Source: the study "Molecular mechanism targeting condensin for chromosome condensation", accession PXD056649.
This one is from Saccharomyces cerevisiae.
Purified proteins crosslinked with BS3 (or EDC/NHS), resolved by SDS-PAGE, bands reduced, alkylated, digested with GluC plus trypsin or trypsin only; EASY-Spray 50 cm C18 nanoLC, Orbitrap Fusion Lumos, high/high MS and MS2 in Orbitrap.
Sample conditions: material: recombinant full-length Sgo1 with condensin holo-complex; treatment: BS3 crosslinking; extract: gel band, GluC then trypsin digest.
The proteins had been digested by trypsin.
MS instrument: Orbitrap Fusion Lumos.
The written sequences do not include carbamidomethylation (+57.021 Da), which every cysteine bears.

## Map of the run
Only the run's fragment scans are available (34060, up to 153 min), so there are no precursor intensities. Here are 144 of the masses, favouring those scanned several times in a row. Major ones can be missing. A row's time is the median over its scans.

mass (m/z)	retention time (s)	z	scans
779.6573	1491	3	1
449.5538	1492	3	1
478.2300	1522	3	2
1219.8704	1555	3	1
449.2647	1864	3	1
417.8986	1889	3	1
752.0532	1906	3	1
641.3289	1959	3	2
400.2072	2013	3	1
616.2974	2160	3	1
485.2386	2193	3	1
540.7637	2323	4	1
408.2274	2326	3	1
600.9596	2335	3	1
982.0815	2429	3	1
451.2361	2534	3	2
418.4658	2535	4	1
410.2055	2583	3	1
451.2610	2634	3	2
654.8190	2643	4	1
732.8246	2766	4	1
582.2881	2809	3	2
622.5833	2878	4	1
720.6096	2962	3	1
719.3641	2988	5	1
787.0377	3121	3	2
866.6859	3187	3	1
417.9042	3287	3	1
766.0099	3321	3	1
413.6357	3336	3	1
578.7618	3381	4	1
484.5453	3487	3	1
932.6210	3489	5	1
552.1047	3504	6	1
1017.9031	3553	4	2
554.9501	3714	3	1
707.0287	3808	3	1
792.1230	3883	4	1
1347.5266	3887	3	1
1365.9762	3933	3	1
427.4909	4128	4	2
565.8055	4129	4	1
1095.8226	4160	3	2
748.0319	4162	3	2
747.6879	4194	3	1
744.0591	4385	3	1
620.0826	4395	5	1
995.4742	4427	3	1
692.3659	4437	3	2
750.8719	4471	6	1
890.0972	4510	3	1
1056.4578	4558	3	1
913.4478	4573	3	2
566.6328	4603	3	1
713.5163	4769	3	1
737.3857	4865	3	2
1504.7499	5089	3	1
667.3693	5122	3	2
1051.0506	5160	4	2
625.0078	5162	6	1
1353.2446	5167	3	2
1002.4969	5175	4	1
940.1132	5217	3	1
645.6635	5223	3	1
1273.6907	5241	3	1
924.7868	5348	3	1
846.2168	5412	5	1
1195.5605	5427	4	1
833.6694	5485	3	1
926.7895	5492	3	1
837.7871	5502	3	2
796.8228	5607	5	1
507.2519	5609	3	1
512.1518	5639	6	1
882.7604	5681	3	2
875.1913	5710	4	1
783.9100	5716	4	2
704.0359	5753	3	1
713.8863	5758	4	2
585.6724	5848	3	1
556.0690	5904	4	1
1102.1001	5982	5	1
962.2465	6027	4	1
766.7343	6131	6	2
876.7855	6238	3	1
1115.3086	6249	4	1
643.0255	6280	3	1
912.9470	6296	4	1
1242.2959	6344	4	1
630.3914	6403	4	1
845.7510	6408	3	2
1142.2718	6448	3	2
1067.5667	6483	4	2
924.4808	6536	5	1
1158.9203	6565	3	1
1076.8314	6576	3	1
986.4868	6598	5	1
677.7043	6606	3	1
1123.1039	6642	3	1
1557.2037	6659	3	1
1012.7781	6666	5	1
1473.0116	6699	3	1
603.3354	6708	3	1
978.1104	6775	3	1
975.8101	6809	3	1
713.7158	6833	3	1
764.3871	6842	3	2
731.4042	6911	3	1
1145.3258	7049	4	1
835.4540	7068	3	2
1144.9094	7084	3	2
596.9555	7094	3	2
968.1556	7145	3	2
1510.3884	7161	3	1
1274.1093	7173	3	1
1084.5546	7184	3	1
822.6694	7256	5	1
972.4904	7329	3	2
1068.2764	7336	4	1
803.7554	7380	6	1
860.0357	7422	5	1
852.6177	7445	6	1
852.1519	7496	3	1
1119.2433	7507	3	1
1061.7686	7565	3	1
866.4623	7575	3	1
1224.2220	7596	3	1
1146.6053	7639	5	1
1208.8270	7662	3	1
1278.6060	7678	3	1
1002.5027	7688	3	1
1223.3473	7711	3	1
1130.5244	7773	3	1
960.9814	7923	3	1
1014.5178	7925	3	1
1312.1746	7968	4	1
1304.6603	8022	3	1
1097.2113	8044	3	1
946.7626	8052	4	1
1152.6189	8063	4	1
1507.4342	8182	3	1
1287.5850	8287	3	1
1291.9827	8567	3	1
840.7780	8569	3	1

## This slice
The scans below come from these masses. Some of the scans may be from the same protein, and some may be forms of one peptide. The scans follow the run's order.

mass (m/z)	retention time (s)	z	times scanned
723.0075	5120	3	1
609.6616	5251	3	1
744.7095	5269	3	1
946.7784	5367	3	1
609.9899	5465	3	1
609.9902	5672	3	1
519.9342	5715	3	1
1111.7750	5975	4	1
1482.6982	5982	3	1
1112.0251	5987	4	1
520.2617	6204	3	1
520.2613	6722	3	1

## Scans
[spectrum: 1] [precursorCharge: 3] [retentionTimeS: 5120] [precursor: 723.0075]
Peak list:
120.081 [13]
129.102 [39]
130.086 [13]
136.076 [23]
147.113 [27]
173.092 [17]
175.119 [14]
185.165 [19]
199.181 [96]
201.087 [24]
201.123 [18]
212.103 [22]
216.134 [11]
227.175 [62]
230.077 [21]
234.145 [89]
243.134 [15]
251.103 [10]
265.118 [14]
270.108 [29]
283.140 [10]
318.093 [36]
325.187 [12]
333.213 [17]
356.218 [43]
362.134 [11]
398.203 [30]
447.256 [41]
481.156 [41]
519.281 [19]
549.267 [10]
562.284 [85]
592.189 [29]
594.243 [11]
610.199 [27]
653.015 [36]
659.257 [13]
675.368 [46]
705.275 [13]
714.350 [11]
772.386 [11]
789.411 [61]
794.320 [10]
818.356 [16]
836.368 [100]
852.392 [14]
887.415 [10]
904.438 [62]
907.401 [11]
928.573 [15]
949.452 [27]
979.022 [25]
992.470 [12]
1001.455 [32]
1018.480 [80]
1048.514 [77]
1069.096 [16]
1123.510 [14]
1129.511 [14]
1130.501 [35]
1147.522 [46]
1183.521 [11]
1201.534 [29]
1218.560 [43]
Annotation: 129.102 -> y1-H2O+ | 130.086 -> y1-NH3+ | 136.076 -> imm(Y) | 147.113 -> y1+ | 173.092 -> AE-CO internal | 199.181 -> a2+ | 201.087 -> AE internal | 216.134 -> y2-H2O+ | 227.175 -> b2+ | 230.077 -> ND internal | 234.145 -> y2+ | 243.134 -> LE internal | 251.103 -> YS internal | 318.093 -> SDD internal | 333.213 -> y3+ | 356.218 -> b3+ | 447.256 -> y4+ | 481.156 -> YSDD internal | 519.281 -> b4+ | 562.284 -> y5+ | 675.368 -> y6+ | 772.386 -> y7-NH3+ | 789.411 -> y7+ | 818.356 -> b7-H2O+ | 836.368 -> b7+ | 887.415 -> y8-NH3+ | 904.438 -> y8+ | 949.452 -> b8+ | 1001.455 -> y9-NH3+ | 1018.480 -> y9+ | 1129.511 -> y10-H2O+ | 1130.501 -> y10-NH3+ | 1147.522 -> y10+ | 1201.534 -> y11-NH3+ | 1218.560 -> y11+
Match: LLEYSDDIAENDNLDNVSK
Match confidence: near certain
Protein: Condensin complex subunit 3 (YCG1, Q06680)

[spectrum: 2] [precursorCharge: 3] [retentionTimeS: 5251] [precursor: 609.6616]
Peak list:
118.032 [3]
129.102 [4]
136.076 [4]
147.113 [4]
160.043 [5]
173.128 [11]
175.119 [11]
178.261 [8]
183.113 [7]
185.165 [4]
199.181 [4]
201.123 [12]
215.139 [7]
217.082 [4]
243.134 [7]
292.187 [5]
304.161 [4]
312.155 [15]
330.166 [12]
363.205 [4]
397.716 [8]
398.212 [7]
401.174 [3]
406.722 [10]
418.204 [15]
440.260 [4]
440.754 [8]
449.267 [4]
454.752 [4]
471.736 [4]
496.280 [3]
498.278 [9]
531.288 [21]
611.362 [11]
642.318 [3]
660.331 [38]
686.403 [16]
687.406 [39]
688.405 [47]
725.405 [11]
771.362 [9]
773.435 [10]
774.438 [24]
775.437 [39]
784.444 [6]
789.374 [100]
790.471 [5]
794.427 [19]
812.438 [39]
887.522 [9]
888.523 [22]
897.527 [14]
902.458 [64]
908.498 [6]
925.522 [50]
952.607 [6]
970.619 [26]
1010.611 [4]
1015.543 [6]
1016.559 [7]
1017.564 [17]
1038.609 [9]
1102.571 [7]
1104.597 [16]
Annotation: 173.128 -> SL-CO internal | 175.119 -> y1+ | 183.113 -> SL-H2O internal | 201.123 -> SL internal | 215.139 -> IE-CO internal | 243.134 -> IE internal | 304.161 -> y2+ | 363.205 -> b6++ | 397.716 -> b7-H2O++ | 398.212 -> b7-NH3++ | 401.174 -> y3-NH3+ | 406.722 -> b7++ | 418.204 -> y3+ | 454.752 -> b8-NH3++ | 498.278 -> b4+ | 531.288 -> y4+ | 611.362 -> b5+ | 642.318 -> y5-H2O+ | 660.331 -> y5+ | 725.405 -> b6+ | 771.362 -> y6-H2O+ | 784.444 -> a7+ | 789.374 -> y6+ | 794.427 -> b7-H2O+ | 812.438 -> b7+ | 897.527 -> a8+ | 902.458 -> y7+ | 908.498 -> b8-NH3+ | 925.522 -> b8+ | 1010.611 -> a9+ | 1015.543 -> y8+ | 1038.609 -> b9+ | 1102.571 -> y9+
Match: LRNNLNSLIEEINER
Match confidence: near certain
Protein: Condensin complex subunit 3 (YCG1, Q06680)

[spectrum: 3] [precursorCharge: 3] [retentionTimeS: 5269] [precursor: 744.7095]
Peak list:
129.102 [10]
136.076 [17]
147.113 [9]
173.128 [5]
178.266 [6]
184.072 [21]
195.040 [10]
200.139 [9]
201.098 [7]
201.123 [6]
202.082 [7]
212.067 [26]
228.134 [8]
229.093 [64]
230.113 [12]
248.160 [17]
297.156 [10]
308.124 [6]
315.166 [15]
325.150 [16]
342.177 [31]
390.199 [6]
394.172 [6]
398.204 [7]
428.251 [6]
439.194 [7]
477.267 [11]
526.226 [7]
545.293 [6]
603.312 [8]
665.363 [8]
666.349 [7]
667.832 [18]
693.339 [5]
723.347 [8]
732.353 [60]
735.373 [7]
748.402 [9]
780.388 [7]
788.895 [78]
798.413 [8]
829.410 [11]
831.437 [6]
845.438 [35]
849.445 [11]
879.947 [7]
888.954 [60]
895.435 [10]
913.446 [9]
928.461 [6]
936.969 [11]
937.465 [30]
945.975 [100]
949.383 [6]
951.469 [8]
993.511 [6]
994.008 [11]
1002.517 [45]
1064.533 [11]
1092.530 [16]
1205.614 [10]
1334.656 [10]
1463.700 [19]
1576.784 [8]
Annotation: 129.102 -> y1-H2O+ | 147.113 -> y1+ | 173.128 -> SL-CO internal | 184.072 -> NS-H2O internal | 200.139 -> NL-CO internal | 201.098 -> a2+ | 201.123 -> SL internal | 202.082 -> NS internal | 212.067 -> b2-NH3+ | 228.134 -> NL internal | 229.093 -> b2+ | 230.113 -> TQ internal | 248.160 -> y2+ | 297.156 -> LNS-H2O internal | 315.166 -> LNS internal | 325.150 -> b3-NH3+ | 342.177 -> b3+ | 428.251 -> LNSL internal | 439.194 -> b4-NH3+ | 477.267 -> y4+ | 526.226 -> b5-NH3+ | 603.312 -> y10++ | 667.832 -> y11++ | 693.339 -> y6+ | 723.347 -> y12-H2O++ | 732.353 -> y12++ | 780.388 -> y13-NH3++ | 788.895 -> y13++ | 831.437 -> y7-H2O+ | 845.438 -> y14++ | 849.445 -> y7+ | 879.947 -> y15-H2O++ | 888.954 -> y15++ | 936.969 -> y16-H2O++ | 937.465 -> y16-NH3++ | 945.975 -> y16++ | 993.511 -> y17-H2O++ | 994.008 -> y17-NH3++ | 1002.517 -> y17++ | 1092.530 -> y9+ | 1205.614 -> y10+ | 1334.656 -> y11+ | 1463.700 -> y12+ | 1576.784 -> y13+
Match: NNLNSLIEEINERSETQTK
Match confidence: near certain
Protein: Condensin complex subunit 3 (YCG1, Q06680)

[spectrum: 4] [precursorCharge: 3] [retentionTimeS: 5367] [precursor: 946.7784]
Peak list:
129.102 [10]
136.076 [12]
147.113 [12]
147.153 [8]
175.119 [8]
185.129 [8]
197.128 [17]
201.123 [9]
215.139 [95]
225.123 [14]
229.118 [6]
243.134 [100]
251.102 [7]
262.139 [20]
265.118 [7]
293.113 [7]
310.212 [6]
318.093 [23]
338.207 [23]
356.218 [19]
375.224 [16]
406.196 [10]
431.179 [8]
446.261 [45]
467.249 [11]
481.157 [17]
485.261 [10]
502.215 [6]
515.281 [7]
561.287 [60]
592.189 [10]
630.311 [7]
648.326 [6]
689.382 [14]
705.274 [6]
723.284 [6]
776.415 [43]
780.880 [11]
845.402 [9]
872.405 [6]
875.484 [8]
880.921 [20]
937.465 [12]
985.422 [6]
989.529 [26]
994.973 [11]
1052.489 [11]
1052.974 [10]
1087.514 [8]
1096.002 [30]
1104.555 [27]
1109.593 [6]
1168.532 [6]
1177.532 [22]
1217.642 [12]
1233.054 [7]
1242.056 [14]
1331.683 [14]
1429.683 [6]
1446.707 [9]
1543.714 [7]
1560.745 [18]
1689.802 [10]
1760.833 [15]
Annotation: 129.102 -> y1-H2O+ | 136.076 -> imm(Y) | 147.113 -> y1+ | 185.129 -> IA internal | 201.123 -> DI-CO internal | 215.139 -> a2+ | 225.123 -> b2-H2O+ | 229.118 -> DI internal | 243.134 -> b2+ | 251.102 -> YS internal | 262.139 -> y2+ | 265.118 -> EY-CO internal | 293.113 -> EY internal | 318.093 -> SDD internal | 338.207 -> b3-H2O+ | 356.218 -> b3+ | 375.224 -> y3+ | 406.196 -> LEY internal | 431.179 -> SDDI internal | 446.261 -> y4+ | 467.249 -> b4-H2O+ | 481.157 -> YSDD internal | 485.261 -> b4+ | 561.287 -> y5+ | 630.311 -> b5-H2O+ | 648.326 -> b5+ | 689.382 -> y6+ | 776.415 -> y7+ | 780.880 -> y14++ | 845.402 -> y15++ | 872.405 -> y16-NH3++ | 875.484 -> y8+ | 880.921 -> y16++ | 937.465 -> y17++ | 989.529 -> y9+ | 994.973 -> y18++ | 1052.489 -> y19++ | 1096.002 -> y20++ | 1104.555 -> y10+ | 1168.532 -> y21-H2O++ | 1177.532 -> y21++ | 1217.642 -> y11+ | 1233.054 -> y22-H2O++ | 1242.056 -> y22++ | 1331.683 -> y12+ | 1429.683 -> y13-NH3+ | 1446.707 -> y13+ | 1543.714 -> y14-NH3+ | 1560.745 -> y14+ | 1689.802 -> y15+ | 1760.833 -> y16+
Match: ELLEYSDDIAENDNLDNVSKN(+0.98)ALDK
Match confidence: near certain
Protein: Condensin complex subunit 3 (YCG1, Q06680)

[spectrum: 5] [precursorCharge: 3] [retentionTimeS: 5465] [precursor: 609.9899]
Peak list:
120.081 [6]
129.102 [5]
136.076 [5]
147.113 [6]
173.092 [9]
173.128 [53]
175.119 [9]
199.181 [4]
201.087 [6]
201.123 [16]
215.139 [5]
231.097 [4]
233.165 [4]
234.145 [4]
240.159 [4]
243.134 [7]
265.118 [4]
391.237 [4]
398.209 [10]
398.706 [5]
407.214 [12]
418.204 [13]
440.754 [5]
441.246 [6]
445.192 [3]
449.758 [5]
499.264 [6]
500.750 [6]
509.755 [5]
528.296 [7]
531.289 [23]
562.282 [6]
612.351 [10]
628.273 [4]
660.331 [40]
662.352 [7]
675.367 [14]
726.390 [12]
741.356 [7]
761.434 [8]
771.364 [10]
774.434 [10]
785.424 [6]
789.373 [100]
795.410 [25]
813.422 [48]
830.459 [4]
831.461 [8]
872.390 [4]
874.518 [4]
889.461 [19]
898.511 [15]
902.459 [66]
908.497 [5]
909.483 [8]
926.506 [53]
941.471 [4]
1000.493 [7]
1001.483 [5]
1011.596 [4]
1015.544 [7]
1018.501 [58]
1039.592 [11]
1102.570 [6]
Relative to scan 2, this peptide measures about 0.98 Da heavier. Recurring here: that scan's y1+, y3+, y4+, y5+, y6+, y7+, y8+ and y9+. Moved by the same mass, divided by the ion's charge: that scan's b4+ to 499.264, b5+ to 612.351, b6+ to 726.390, b7+ to 813.422, b7++ to 407.214.
Annotation: 173.128 -> SL-CO internal | 175.119 -> y1+ | 201.123 -> SL internal | 215.139 -> IE-CO internal | 243.134 -> IE internal | 398.209 -> b7-H2O++ | 398.706 -> b7-NH3++ | 407.214 -> b7++ | 418.204 -> y3+ | 499.264 -> b4+ | 531.289 -> y4+ | 612.351 -> b5+ | 660.331 -> y5+ | 726.390 -> b6+ | 771.364 -> y6-H2O+ | 785.424 -> a7+ | 789.373 -> y6+ | 795.410 -> b7-H2O+ | 813.422 -> b7+ | 898.511 -> a8+ | 902.459 -> y7+ | 908.497 -> b8-H2O+ | 909.483 -> b8-NH3+ | 926.506 -> b8+ | 1011.596 -> a9+ | 1015.544 -> y8+ | 1039.592 -> b9+ | 1102.570 -> y9+
Match: LRN(+0.98)NLNSLIEEINER
Match confidence: toss-up
Other contenders: LRNN(+0.98)LNSLIEEINER [toss-up]
These differ only in where the modification sits.
Protein: Condensin complex subunit 3 (YCG1, Q06680)

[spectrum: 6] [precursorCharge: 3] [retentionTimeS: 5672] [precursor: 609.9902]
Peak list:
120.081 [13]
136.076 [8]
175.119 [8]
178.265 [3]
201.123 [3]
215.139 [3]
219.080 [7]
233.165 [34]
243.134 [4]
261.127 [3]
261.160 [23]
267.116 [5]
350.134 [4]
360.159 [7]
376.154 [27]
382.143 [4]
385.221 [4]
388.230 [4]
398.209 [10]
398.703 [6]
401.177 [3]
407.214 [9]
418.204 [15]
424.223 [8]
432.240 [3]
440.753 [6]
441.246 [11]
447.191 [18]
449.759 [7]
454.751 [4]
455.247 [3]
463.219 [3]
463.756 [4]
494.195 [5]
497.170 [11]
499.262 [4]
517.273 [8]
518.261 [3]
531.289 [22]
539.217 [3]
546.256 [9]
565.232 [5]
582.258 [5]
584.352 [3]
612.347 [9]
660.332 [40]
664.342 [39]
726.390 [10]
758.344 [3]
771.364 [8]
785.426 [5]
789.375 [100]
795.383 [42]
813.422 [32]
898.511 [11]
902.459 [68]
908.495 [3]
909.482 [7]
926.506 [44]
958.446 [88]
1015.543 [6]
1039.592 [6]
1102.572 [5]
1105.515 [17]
Relative to scan 2, the neutral mass is about 0.99 Da heavier. The peaks in common include scan 2's y1+, y3+, y4+, y5+, y6+, y7+, y8+ and y9+. Shifted by that mass, divided by the ion's charge: scan 2's b4+ to 499.262, b5+ to 612.347, b6+ to 726.390, b7+ to 813.422, b7++ to 407.214.
Annotation: 175.119 -> y1+ | 201.123 -> SL internal | 215.139 -> IE-CO internal | 243.134 -> IE internal | 385.221 -> b3+ | 398.209 -> b7-H2O++ | 398.703 -> b7-NH3++ | 401.177 -> y3-NH3+ | 407.214 -> b7++ | 418.204 -> y3+ | 454.751 -> b8-H2O++ | 455.247 -> b8-NH3++ | 463.756 -> b8++ | 499.262 -> b4+ | 531.289 -> y4+ | 584.352 -> a5+ | 612.347 -> b5+ | 660.332 -> y5+ | 726.390 -> b6+ | 771.364 -> y6-H2O+ | 785.426 -> a7+ | 789.375 -> y6+ | 813.422 -> b7+ | 898.511 -> a8+ | 902.459 -> y7+ | 908.495 -> b8-H2O+ | 909.482 -> b8-NH3+ | 926.506 -> b8+ | 1015.543 -> y8+ | 1039.592 -> b9+ | 1102.572 -> y9+
Match: LRN(+0.98)NLNSLIEEINER
Match confidence: very likely
Other contenders: LRNN(+0.98)LNSLIEEINER [long shot]
These differ only in where the modification sits.
Protein: Condensin complex subunit 3 (YCG1, Q06680)

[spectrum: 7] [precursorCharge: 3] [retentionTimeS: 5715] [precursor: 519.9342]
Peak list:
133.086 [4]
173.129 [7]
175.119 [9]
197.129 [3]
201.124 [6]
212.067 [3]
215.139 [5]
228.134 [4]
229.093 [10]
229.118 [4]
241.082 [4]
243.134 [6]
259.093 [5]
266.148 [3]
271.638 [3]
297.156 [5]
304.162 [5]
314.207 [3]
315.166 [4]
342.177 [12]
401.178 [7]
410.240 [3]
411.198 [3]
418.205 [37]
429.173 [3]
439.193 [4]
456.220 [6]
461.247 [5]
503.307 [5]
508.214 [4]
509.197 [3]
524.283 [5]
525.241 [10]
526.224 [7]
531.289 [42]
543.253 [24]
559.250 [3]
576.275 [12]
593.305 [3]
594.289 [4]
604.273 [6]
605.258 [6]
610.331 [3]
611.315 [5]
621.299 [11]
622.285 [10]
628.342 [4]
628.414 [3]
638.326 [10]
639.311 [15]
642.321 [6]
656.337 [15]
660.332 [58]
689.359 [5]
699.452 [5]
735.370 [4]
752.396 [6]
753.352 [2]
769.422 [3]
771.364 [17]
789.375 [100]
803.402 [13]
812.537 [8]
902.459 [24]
Relative to scan 2, this peptide measures about 269.18 Da lighter. Shared peaks include scan 2's y1+, y2+, y3+, y4+, y5+, y6+ and y7+. Moved by the same mass: that scan's b4+ to 229.093 (b2+ here), b5+ to 342.177 (b3+ here), b6+ to 456.220 (b4+ here), b7+ to 543.253 (b5+ here), b8+ to 656.337 (b6+ here).
Annotation: 175.119 -> y1+ | 212.067 -> b2-NH3+ | 215.139 -> IE-CO internal | 228.134 -> NL internal | 229.093 -> b2+ | 241.082 -> EE-H2O internal | 243.134 -> IE internal | 259.093 -> EE internal | 266.148 -> y4++ | 297.156 -> LNS-H2O internal | 304.162 -> y2+ | 315.166 -> LNS internal | 342.177 -> b3+ | 401.178 -> y3-NH3+ | 418.205 -> y3+ | 439.193 -> b4-NH3+ | 456.220 -> b4+ | 525.241 -> b5-H2O+ | 526.224 -> b5-NH3+ | 531.289 -> y4+ | 543.253 -> b5+ | 628.342 -> a6+ | 638.326 -> b6-H2O+ | 639.311 -> b6-NH3+ | 642.321 -> y5-H2O+ | 656.337 -> b6+ | 660.332 -> y5+ | 752.396 -> b7-NH3+ | 769.422 -> b7+ | 771.364 -> y6-H2O+ | 789.375 -> y6+ | 902.459 -> y7+
Match: NNLNSLIEEINER
Match confidence: near certain
Protein: Condensin complex subunit 3 (YCG1, Q06680)
Likely co-fragmented peptide: SLLLNTLNIDNTAR [z=3] - 201.124 -> b2+ | 314.207 -> b3+ | 461.247 -> y4+ | 576.275 -> y5+ | 689.359 -> y6+ | 803.402 -> y7+

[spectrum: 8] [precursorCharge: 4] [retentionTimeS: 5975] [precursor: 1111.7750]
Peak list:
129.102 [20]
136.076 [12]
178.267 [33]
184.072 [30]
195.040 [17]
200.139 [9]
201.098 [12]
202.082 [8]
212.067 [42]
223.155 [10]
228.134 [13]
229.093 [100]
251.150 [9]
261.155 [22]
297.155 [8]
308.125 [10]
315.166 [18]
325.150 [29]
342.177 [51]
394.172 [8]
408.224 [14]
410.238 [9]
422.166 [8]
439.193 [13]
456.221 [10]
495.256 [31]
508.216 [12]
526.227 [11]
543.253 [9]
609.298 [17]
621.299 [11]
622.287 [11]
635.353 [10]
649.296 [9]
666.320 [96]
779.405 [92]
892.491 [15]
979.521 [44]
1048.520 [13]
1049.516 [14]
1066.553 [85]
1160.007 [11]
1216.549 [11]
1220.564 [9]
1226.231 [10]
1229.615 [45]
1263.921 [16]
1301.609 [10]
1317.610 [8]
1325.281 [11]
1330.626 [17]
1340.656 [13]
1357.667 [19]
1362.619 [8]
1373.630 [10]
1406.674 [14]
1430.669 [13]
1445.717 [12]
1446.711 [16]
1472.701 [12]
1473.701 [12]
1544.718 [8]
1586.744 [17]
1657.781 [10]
Against scan 7, this peptide measures about 2886.29 Da heavier. Recurring here: scan 7's b2+, b3+, b4+ and b5+.
Annotation: 129.102 -> y1-H2O+ | 136.076 -> imm(Y) | 184.072 -> NS-H2O internal | 200.139 -> NL-CO internal | 201.098 -> a2+ | 202.082 -> NS internal | 212.067 -> b2-NH3+ | 228.134 -> NL internal | 229.093 -> b2+ | 261.155 -> y2+ | 297.155 -> LNS-H2O internal | 315.166 -> LNS internal | 325.150 -> b3-NH3+ | 342.177 -> b3+ | 408.224 -> y3+ | 439.193 -> b4-NH3+ | 456.221 -> b4+ | 495.256 -> y4+ | 526.227 -> b5-NH3+ | 543.253 -> b5+ | 609.298 -> y5+ | 649.296 -> y6-NH3+ | 666.320 -> y6+ | 779.405 -> y7+ | 892.491 -> y8+ | 979.521 -> y9+ | 1066.553 -> y10+ | 1229.615 -> y11+ | 1340.656 -> y12-NH3+ | 1357.667 -> y12+ | 1472.701 -> y13+ | 1473.701 -> y13+ isotope | 1586.744 -> y14+ | 1657.781 -> y15+
Match: NNLNSLIEEINERSETQTKDENNTANDQYSSILGNSFNK
Match confidence: very likely
Protein: Condensin complex subunit 3 (YCG1, Q06680)

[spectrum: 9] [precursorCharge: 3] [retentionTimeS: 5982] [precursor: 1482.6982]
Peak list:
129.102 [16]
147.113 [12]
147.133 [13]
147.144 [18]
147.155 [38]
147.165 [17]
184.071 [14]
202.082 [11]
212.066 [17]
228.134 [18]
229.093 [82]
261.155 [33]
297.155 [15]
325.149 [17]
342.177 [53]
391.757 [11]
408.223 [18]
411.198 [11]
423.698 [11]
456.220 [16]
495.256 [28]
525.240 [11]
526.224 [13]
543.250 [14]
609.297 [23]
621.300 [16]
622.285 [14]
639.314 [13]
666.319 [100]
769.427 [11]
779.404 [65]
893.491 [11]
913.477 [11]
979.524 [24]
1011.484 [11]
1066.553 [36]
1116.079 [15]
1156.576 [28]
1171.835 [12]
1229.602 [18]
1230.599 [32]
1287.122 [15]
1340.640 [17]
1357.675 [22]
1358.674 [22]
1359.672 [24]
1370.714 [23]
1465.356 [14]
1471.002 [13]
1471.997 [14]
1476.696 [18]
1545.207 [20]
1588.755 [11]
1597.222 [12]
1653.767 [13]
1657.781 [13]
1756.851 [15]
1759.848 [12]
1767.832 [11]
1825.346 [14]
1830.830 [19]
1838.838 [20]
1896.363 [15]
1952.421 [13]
Annotation: 129.102 -> y1-H2O+ | 147.113 -> y1+ | 184.071 -> NS-H2O internal | 202.082 -> NS internal | 212.066 -> b2-NH3+ | 228.134 -> NL internal | 229.093 -> b2+ | 261.155 -> y2+ | 325.149 -> b3-NH3+ | 342.177 -> b3+ | 408.223 -> y3+ | 456.220 -> b4+ | 495.256 -> y4+ | 525.240 -> b5-H2O+ | 526.224 -> b5-NH3+ | 543.250 -> b5+ | 609.297 -> y5+ | 639.314 -> b6-NH3+ | 666.319 -> y6+ | 769.427 -> b7+ | 779.404 -> y7+ | 979.524 -> y9+ | 1066.553 -> y10+ | 1340.640 -> y12-NH3+ | 1357.675 -> y12+ | 1358.674 -> y12+ isotope | 1359.672 -> y12+ 2nd isotope | 1657.781 -> y15+
Match: NNLNSLIEEINERSETQTKDENNTANDQYSSILGNSFNK as its M+2 isotope
Match confidence: toss-up
Other contenders: NNLNSLIEEIN(+0.98)ERSETQTKDENNTANDQYSSILGNSFNK as its M+1 isotope [long shot]; NNLNSLIEEINERSETQTKDEN(+0.98)NTANDQYSSILGNSFNK as its M+1 isotope [long shot]; NNLNSLIEEINERSETQTKDENN(+0.98)TANDQYSSILGNSFNK as its M+1 isotope [long shot]
Deamidation and a 13C precursor both add about 1 Da.
Protein: Condensin complex subunit 3 (YCG1, Q06680)

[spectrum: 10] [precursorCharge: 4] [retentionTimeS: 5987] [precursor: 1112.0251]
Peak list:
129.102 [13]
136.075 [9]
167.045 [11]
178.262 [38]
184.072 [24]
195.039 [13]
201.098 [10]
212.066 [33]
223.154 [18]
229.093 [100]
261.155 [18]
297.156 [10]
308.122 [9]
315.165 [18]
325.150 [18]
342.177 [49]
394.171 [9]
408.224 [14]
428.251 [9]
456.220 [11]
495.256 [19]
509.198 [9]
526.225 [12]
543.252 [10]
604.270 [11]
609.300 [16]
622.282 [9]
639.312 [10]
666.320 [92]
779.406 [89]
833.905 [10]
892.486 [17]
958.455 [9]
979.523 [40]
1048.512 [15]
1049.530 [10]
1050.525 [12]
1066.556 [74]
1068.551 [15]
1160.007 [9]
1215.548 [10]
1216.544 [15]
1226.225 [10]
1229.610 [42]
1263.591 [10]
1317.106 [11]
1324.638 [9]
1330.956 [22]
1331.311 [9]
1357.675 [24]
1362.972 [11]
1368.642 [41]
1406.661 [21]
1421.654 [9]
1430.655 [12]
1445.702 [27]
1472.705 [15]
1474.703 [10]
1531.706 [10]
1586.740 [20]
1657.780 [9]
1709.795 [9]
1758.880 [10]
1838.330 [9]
Annotation: 129.102 -> y1-H2O+ | 136.075 -> imm(Y) | 201.098 -> a2+ | 212.066 -> b2-NH3+ | 229.093 -> b2+ | 261.155 -> y2+ | 297.156 -> LNS-H2O internal | 315.165 -> LNS internal | 325.150 -> b3-NH3+ | 342.177 -> b3+ | 408.224 -> y3+ | 428.251 -> LNSL internal | 456.220 -> b4+ | 495.256 -> y4+ | 526.225 -> b5-NH3+ | 543.252 -> b5+ | 609.300 -> y5+ | 639.312 -> b6-NH3+ | 666.320 -> y6+ | 779.406 -> y7+ | 892.486 -> y8+ | 979.523 -> y9+ | 1049.530 -> y10-NH3+ | 1050.525 -> y10-NH3+ isotope | 1066.556 -> y10+ | 1229.610 -> y11+ | 1263.591 -> y33+++ | 1357.675 -> y12+ | 1472.705 -> y13+ | 1586.740 -> y14+ | 1657.780 -> y15+ | 1838.330 -> y32++
Match: NNLNSLIEEINERSETQTKDENNTANDQYSSILGNSFNK as its M+1 isotope
Match confidence: very likely
Protein: Condensin complex subunit 3 (YCG1, Q06680)

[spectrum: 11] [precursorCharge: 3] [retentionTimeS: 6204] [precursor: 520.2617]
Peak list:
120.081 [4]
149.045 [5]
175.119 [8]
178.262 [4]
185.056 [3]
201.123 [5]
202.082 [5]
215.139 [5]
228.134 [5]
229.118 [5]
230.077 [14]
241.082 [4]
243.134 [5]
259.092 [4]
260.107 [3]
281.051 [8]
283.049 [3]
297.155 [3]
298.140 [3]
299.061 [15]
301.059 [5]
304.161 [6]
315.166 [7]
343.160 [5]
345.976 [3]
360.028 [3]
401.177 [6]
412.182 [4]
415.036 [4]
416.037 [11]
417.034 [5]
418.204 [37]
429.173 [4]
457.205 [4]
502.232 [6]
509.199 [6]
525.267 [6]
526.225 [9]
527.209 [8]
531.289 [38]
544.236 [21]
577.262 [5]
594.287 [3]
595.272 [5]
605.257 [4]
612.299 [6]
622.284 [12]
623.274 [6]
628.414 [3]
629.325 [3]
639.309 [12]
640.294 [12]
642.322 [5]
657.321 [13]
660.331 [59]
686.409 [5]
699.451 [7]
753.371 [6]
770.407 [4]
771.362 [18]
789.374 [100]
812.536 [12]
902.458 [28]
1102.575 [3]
Relative to scan 7, the neutral mass is about 0.98 Da heavier. Recurring here: scan 7's y1+, y2+, y3+, y4+, y5+, y6+ and y7+. Moved by the same mass: that scan's b2+ to 230.077, b3+ to 343.160, b4+ to 457.205, b5+ to 544.236, b6+ to 657.321.
Annotation: 175.119 -> y1+ | 201.123 -> SL internal | 202.082 -> a2+ | 215.139 -> IE-CO internal | 228.134 -> LN internal | 229.118 -> N(+0.98)L internal | 230.077 -> b2+ | 241.082 -> EE-H2O internal | 243.134 -> IE internal | 259.092 -> EE internal | 304.161 -> y2+ | 315.166 -> a3+ | 343.160 -> b3+ | 401.177 -> y3-NH3+ | 418.204 -> y3+ | 457.205 -> b4+ | 526.225 -> b5-H2O+ | 527.209 -> b5-NH3+ | 531.289 -> y4+ | 544.236 -> b5+ | 629.325 -> a6+ | 639.309 -> b6-H2O+ | 640.294 -> b6-NH3+ | 642.322 -> y5-H2O+ | 657.321 -> b6+ | 660.331 -> y5+ | 753.371 -> b7-NH3+ | 770.407 -> b7+ | 771.362 -> y6-H2O+ | 789.374 -> y6+ | 902.458 -> y7+ | 1102.575 -> y9+
Match: NN(+0.98)LNSLIEEINER
Match confidence: likely
Other contenders: N(+0.98)NLNSLIEEINER [long shot]
These differ only in where the modification sits.
Protein: Condensin complex subunit 3 (YCG1, Q06680)

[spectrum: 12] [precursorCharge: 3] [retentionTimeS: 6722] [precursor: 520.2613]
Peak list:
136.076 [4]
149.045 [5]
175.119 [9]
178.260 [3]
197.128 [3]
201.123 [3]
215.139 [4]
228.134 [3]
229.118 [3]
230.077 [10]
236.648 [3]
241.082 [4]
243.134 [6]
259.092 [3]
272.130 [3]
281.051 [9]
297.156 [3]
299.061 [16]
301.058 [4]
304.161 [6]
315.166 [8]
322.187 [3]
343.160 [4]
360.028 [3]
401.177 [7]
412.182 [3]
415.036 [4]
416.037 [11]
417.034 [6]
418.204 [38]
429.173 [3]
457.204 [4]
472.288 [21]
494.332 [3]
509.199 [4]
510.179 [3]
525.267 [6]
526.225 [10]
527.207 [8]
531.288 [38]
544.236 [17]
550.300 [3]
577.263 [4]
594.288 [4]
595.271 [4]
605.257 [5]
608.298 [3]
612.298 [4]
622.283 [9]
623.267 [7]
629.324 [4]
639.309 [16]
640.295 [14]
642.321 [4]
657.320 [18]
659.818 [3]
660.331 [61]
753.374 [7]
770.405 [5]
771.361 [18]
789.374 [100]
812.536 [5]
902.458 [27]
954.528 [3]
Against scan 7, the neutral mass is about 0.98 Da heavier. Shared peaks include scan 7's y1+, y2+, y3+, y4+, y5+, y6+ and y7+. Shifted by that mass: that scan's b2+ to 230.077, b3+ to 343.160, b4+ to 457.204, b5+ to 544.236, b6+ to 657.320.
Annotation: 175.119 -> y1+ | 201.123 -> SL internal | 215.139 -> IE-CO internal | 228.134 -> LN internal | 229.118 -> N(+0.98)L internal | 230.077 -> b2+ | 241.082 -> EE-H2O internal | 243.134 -> IE internal | 259.092 -> EE internal | 304.161 -> y2+ | 315.166 -> a3+ | 343.160 -> b3+ | 401.177 -> y3-NH3+ | 418.204 -> y3+ | 457.204 -> b4+ | 526.225 -> b5-H2O+ | 527.207 -> b5-NH3+ | 531.288 -> y4+ | 544.236 -> b5+ | 629.324 -> a6+ | 639.309 -> b6-H2O+ | 640.295 -> b6-NH3+ | 642.321 -> y5-H2O+ | 657.320 -> b6+ | 660.331 -> y5+ | 753.374 -> b7-NH3+ | 770.405 -> b7+ | 771.361 -> y6-H2O+ | 789.374 -> y6+ | 902.458 -> y7+
Match: NN(+0.98)LNSLIEEINER
Match confidence: likely
Other contenders: N(+0.98)NLNSLIEEINER [long shot]
These differ only in where the modification sits.
Protein: Condensin complex subunit 3 (YCG1, Q06680)

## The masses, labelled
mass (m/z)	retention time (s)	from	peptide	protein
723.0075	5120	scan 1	LLEYSDDIAENDNLDNVSK	YCG1
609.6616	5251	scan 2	LRNNLNSLIEEINER	YCG1
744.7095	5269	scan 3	NNLNSLIEEINERSETQTK	YCG1
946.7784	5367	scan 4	ELLEYSDDIAENDNLDNVSKN(+0.98)ALDK	YCG1
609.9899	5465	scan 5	LRN(+0.98)NLNSLIEEINER (site uncertain)	YCG1
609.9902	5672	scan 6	LRN(+0.98)NLNSLIEEINER (site uncertain)	YCG1
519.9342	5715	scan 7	NNLNSLIEEINER	YCG1
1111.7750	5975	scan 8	NNLNSLIEEINERSETQTKDENNTANDQYSSILGNSFNK	YCG1
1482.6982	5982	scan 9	NNLNSLIEEINERSETQTKDENNTANDQYSSILGNSFNK as its M+2 isotope (uncertain)	YCG1
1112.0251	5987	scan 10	NNLNSLIEEINERSETQTKDENNTANDQYSSILGNSFNK as its M+1 isotope	YCG1
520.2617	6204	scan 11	NN(+0.98)LNSLIEEINER (site uncertain)	YCG1
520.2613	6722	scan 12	NN(+0.98)LNSLIEEINER (site uncertain)	YCG1

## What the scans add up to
- Scans 1, 2, 3, 4, 5, 6, 7, 8, 9, 10, 11 and 12: 6 peptides of Condensin complex subunit 3 (YCG1, Q06680). These scans cover residues 871-936 of its 1035 residues.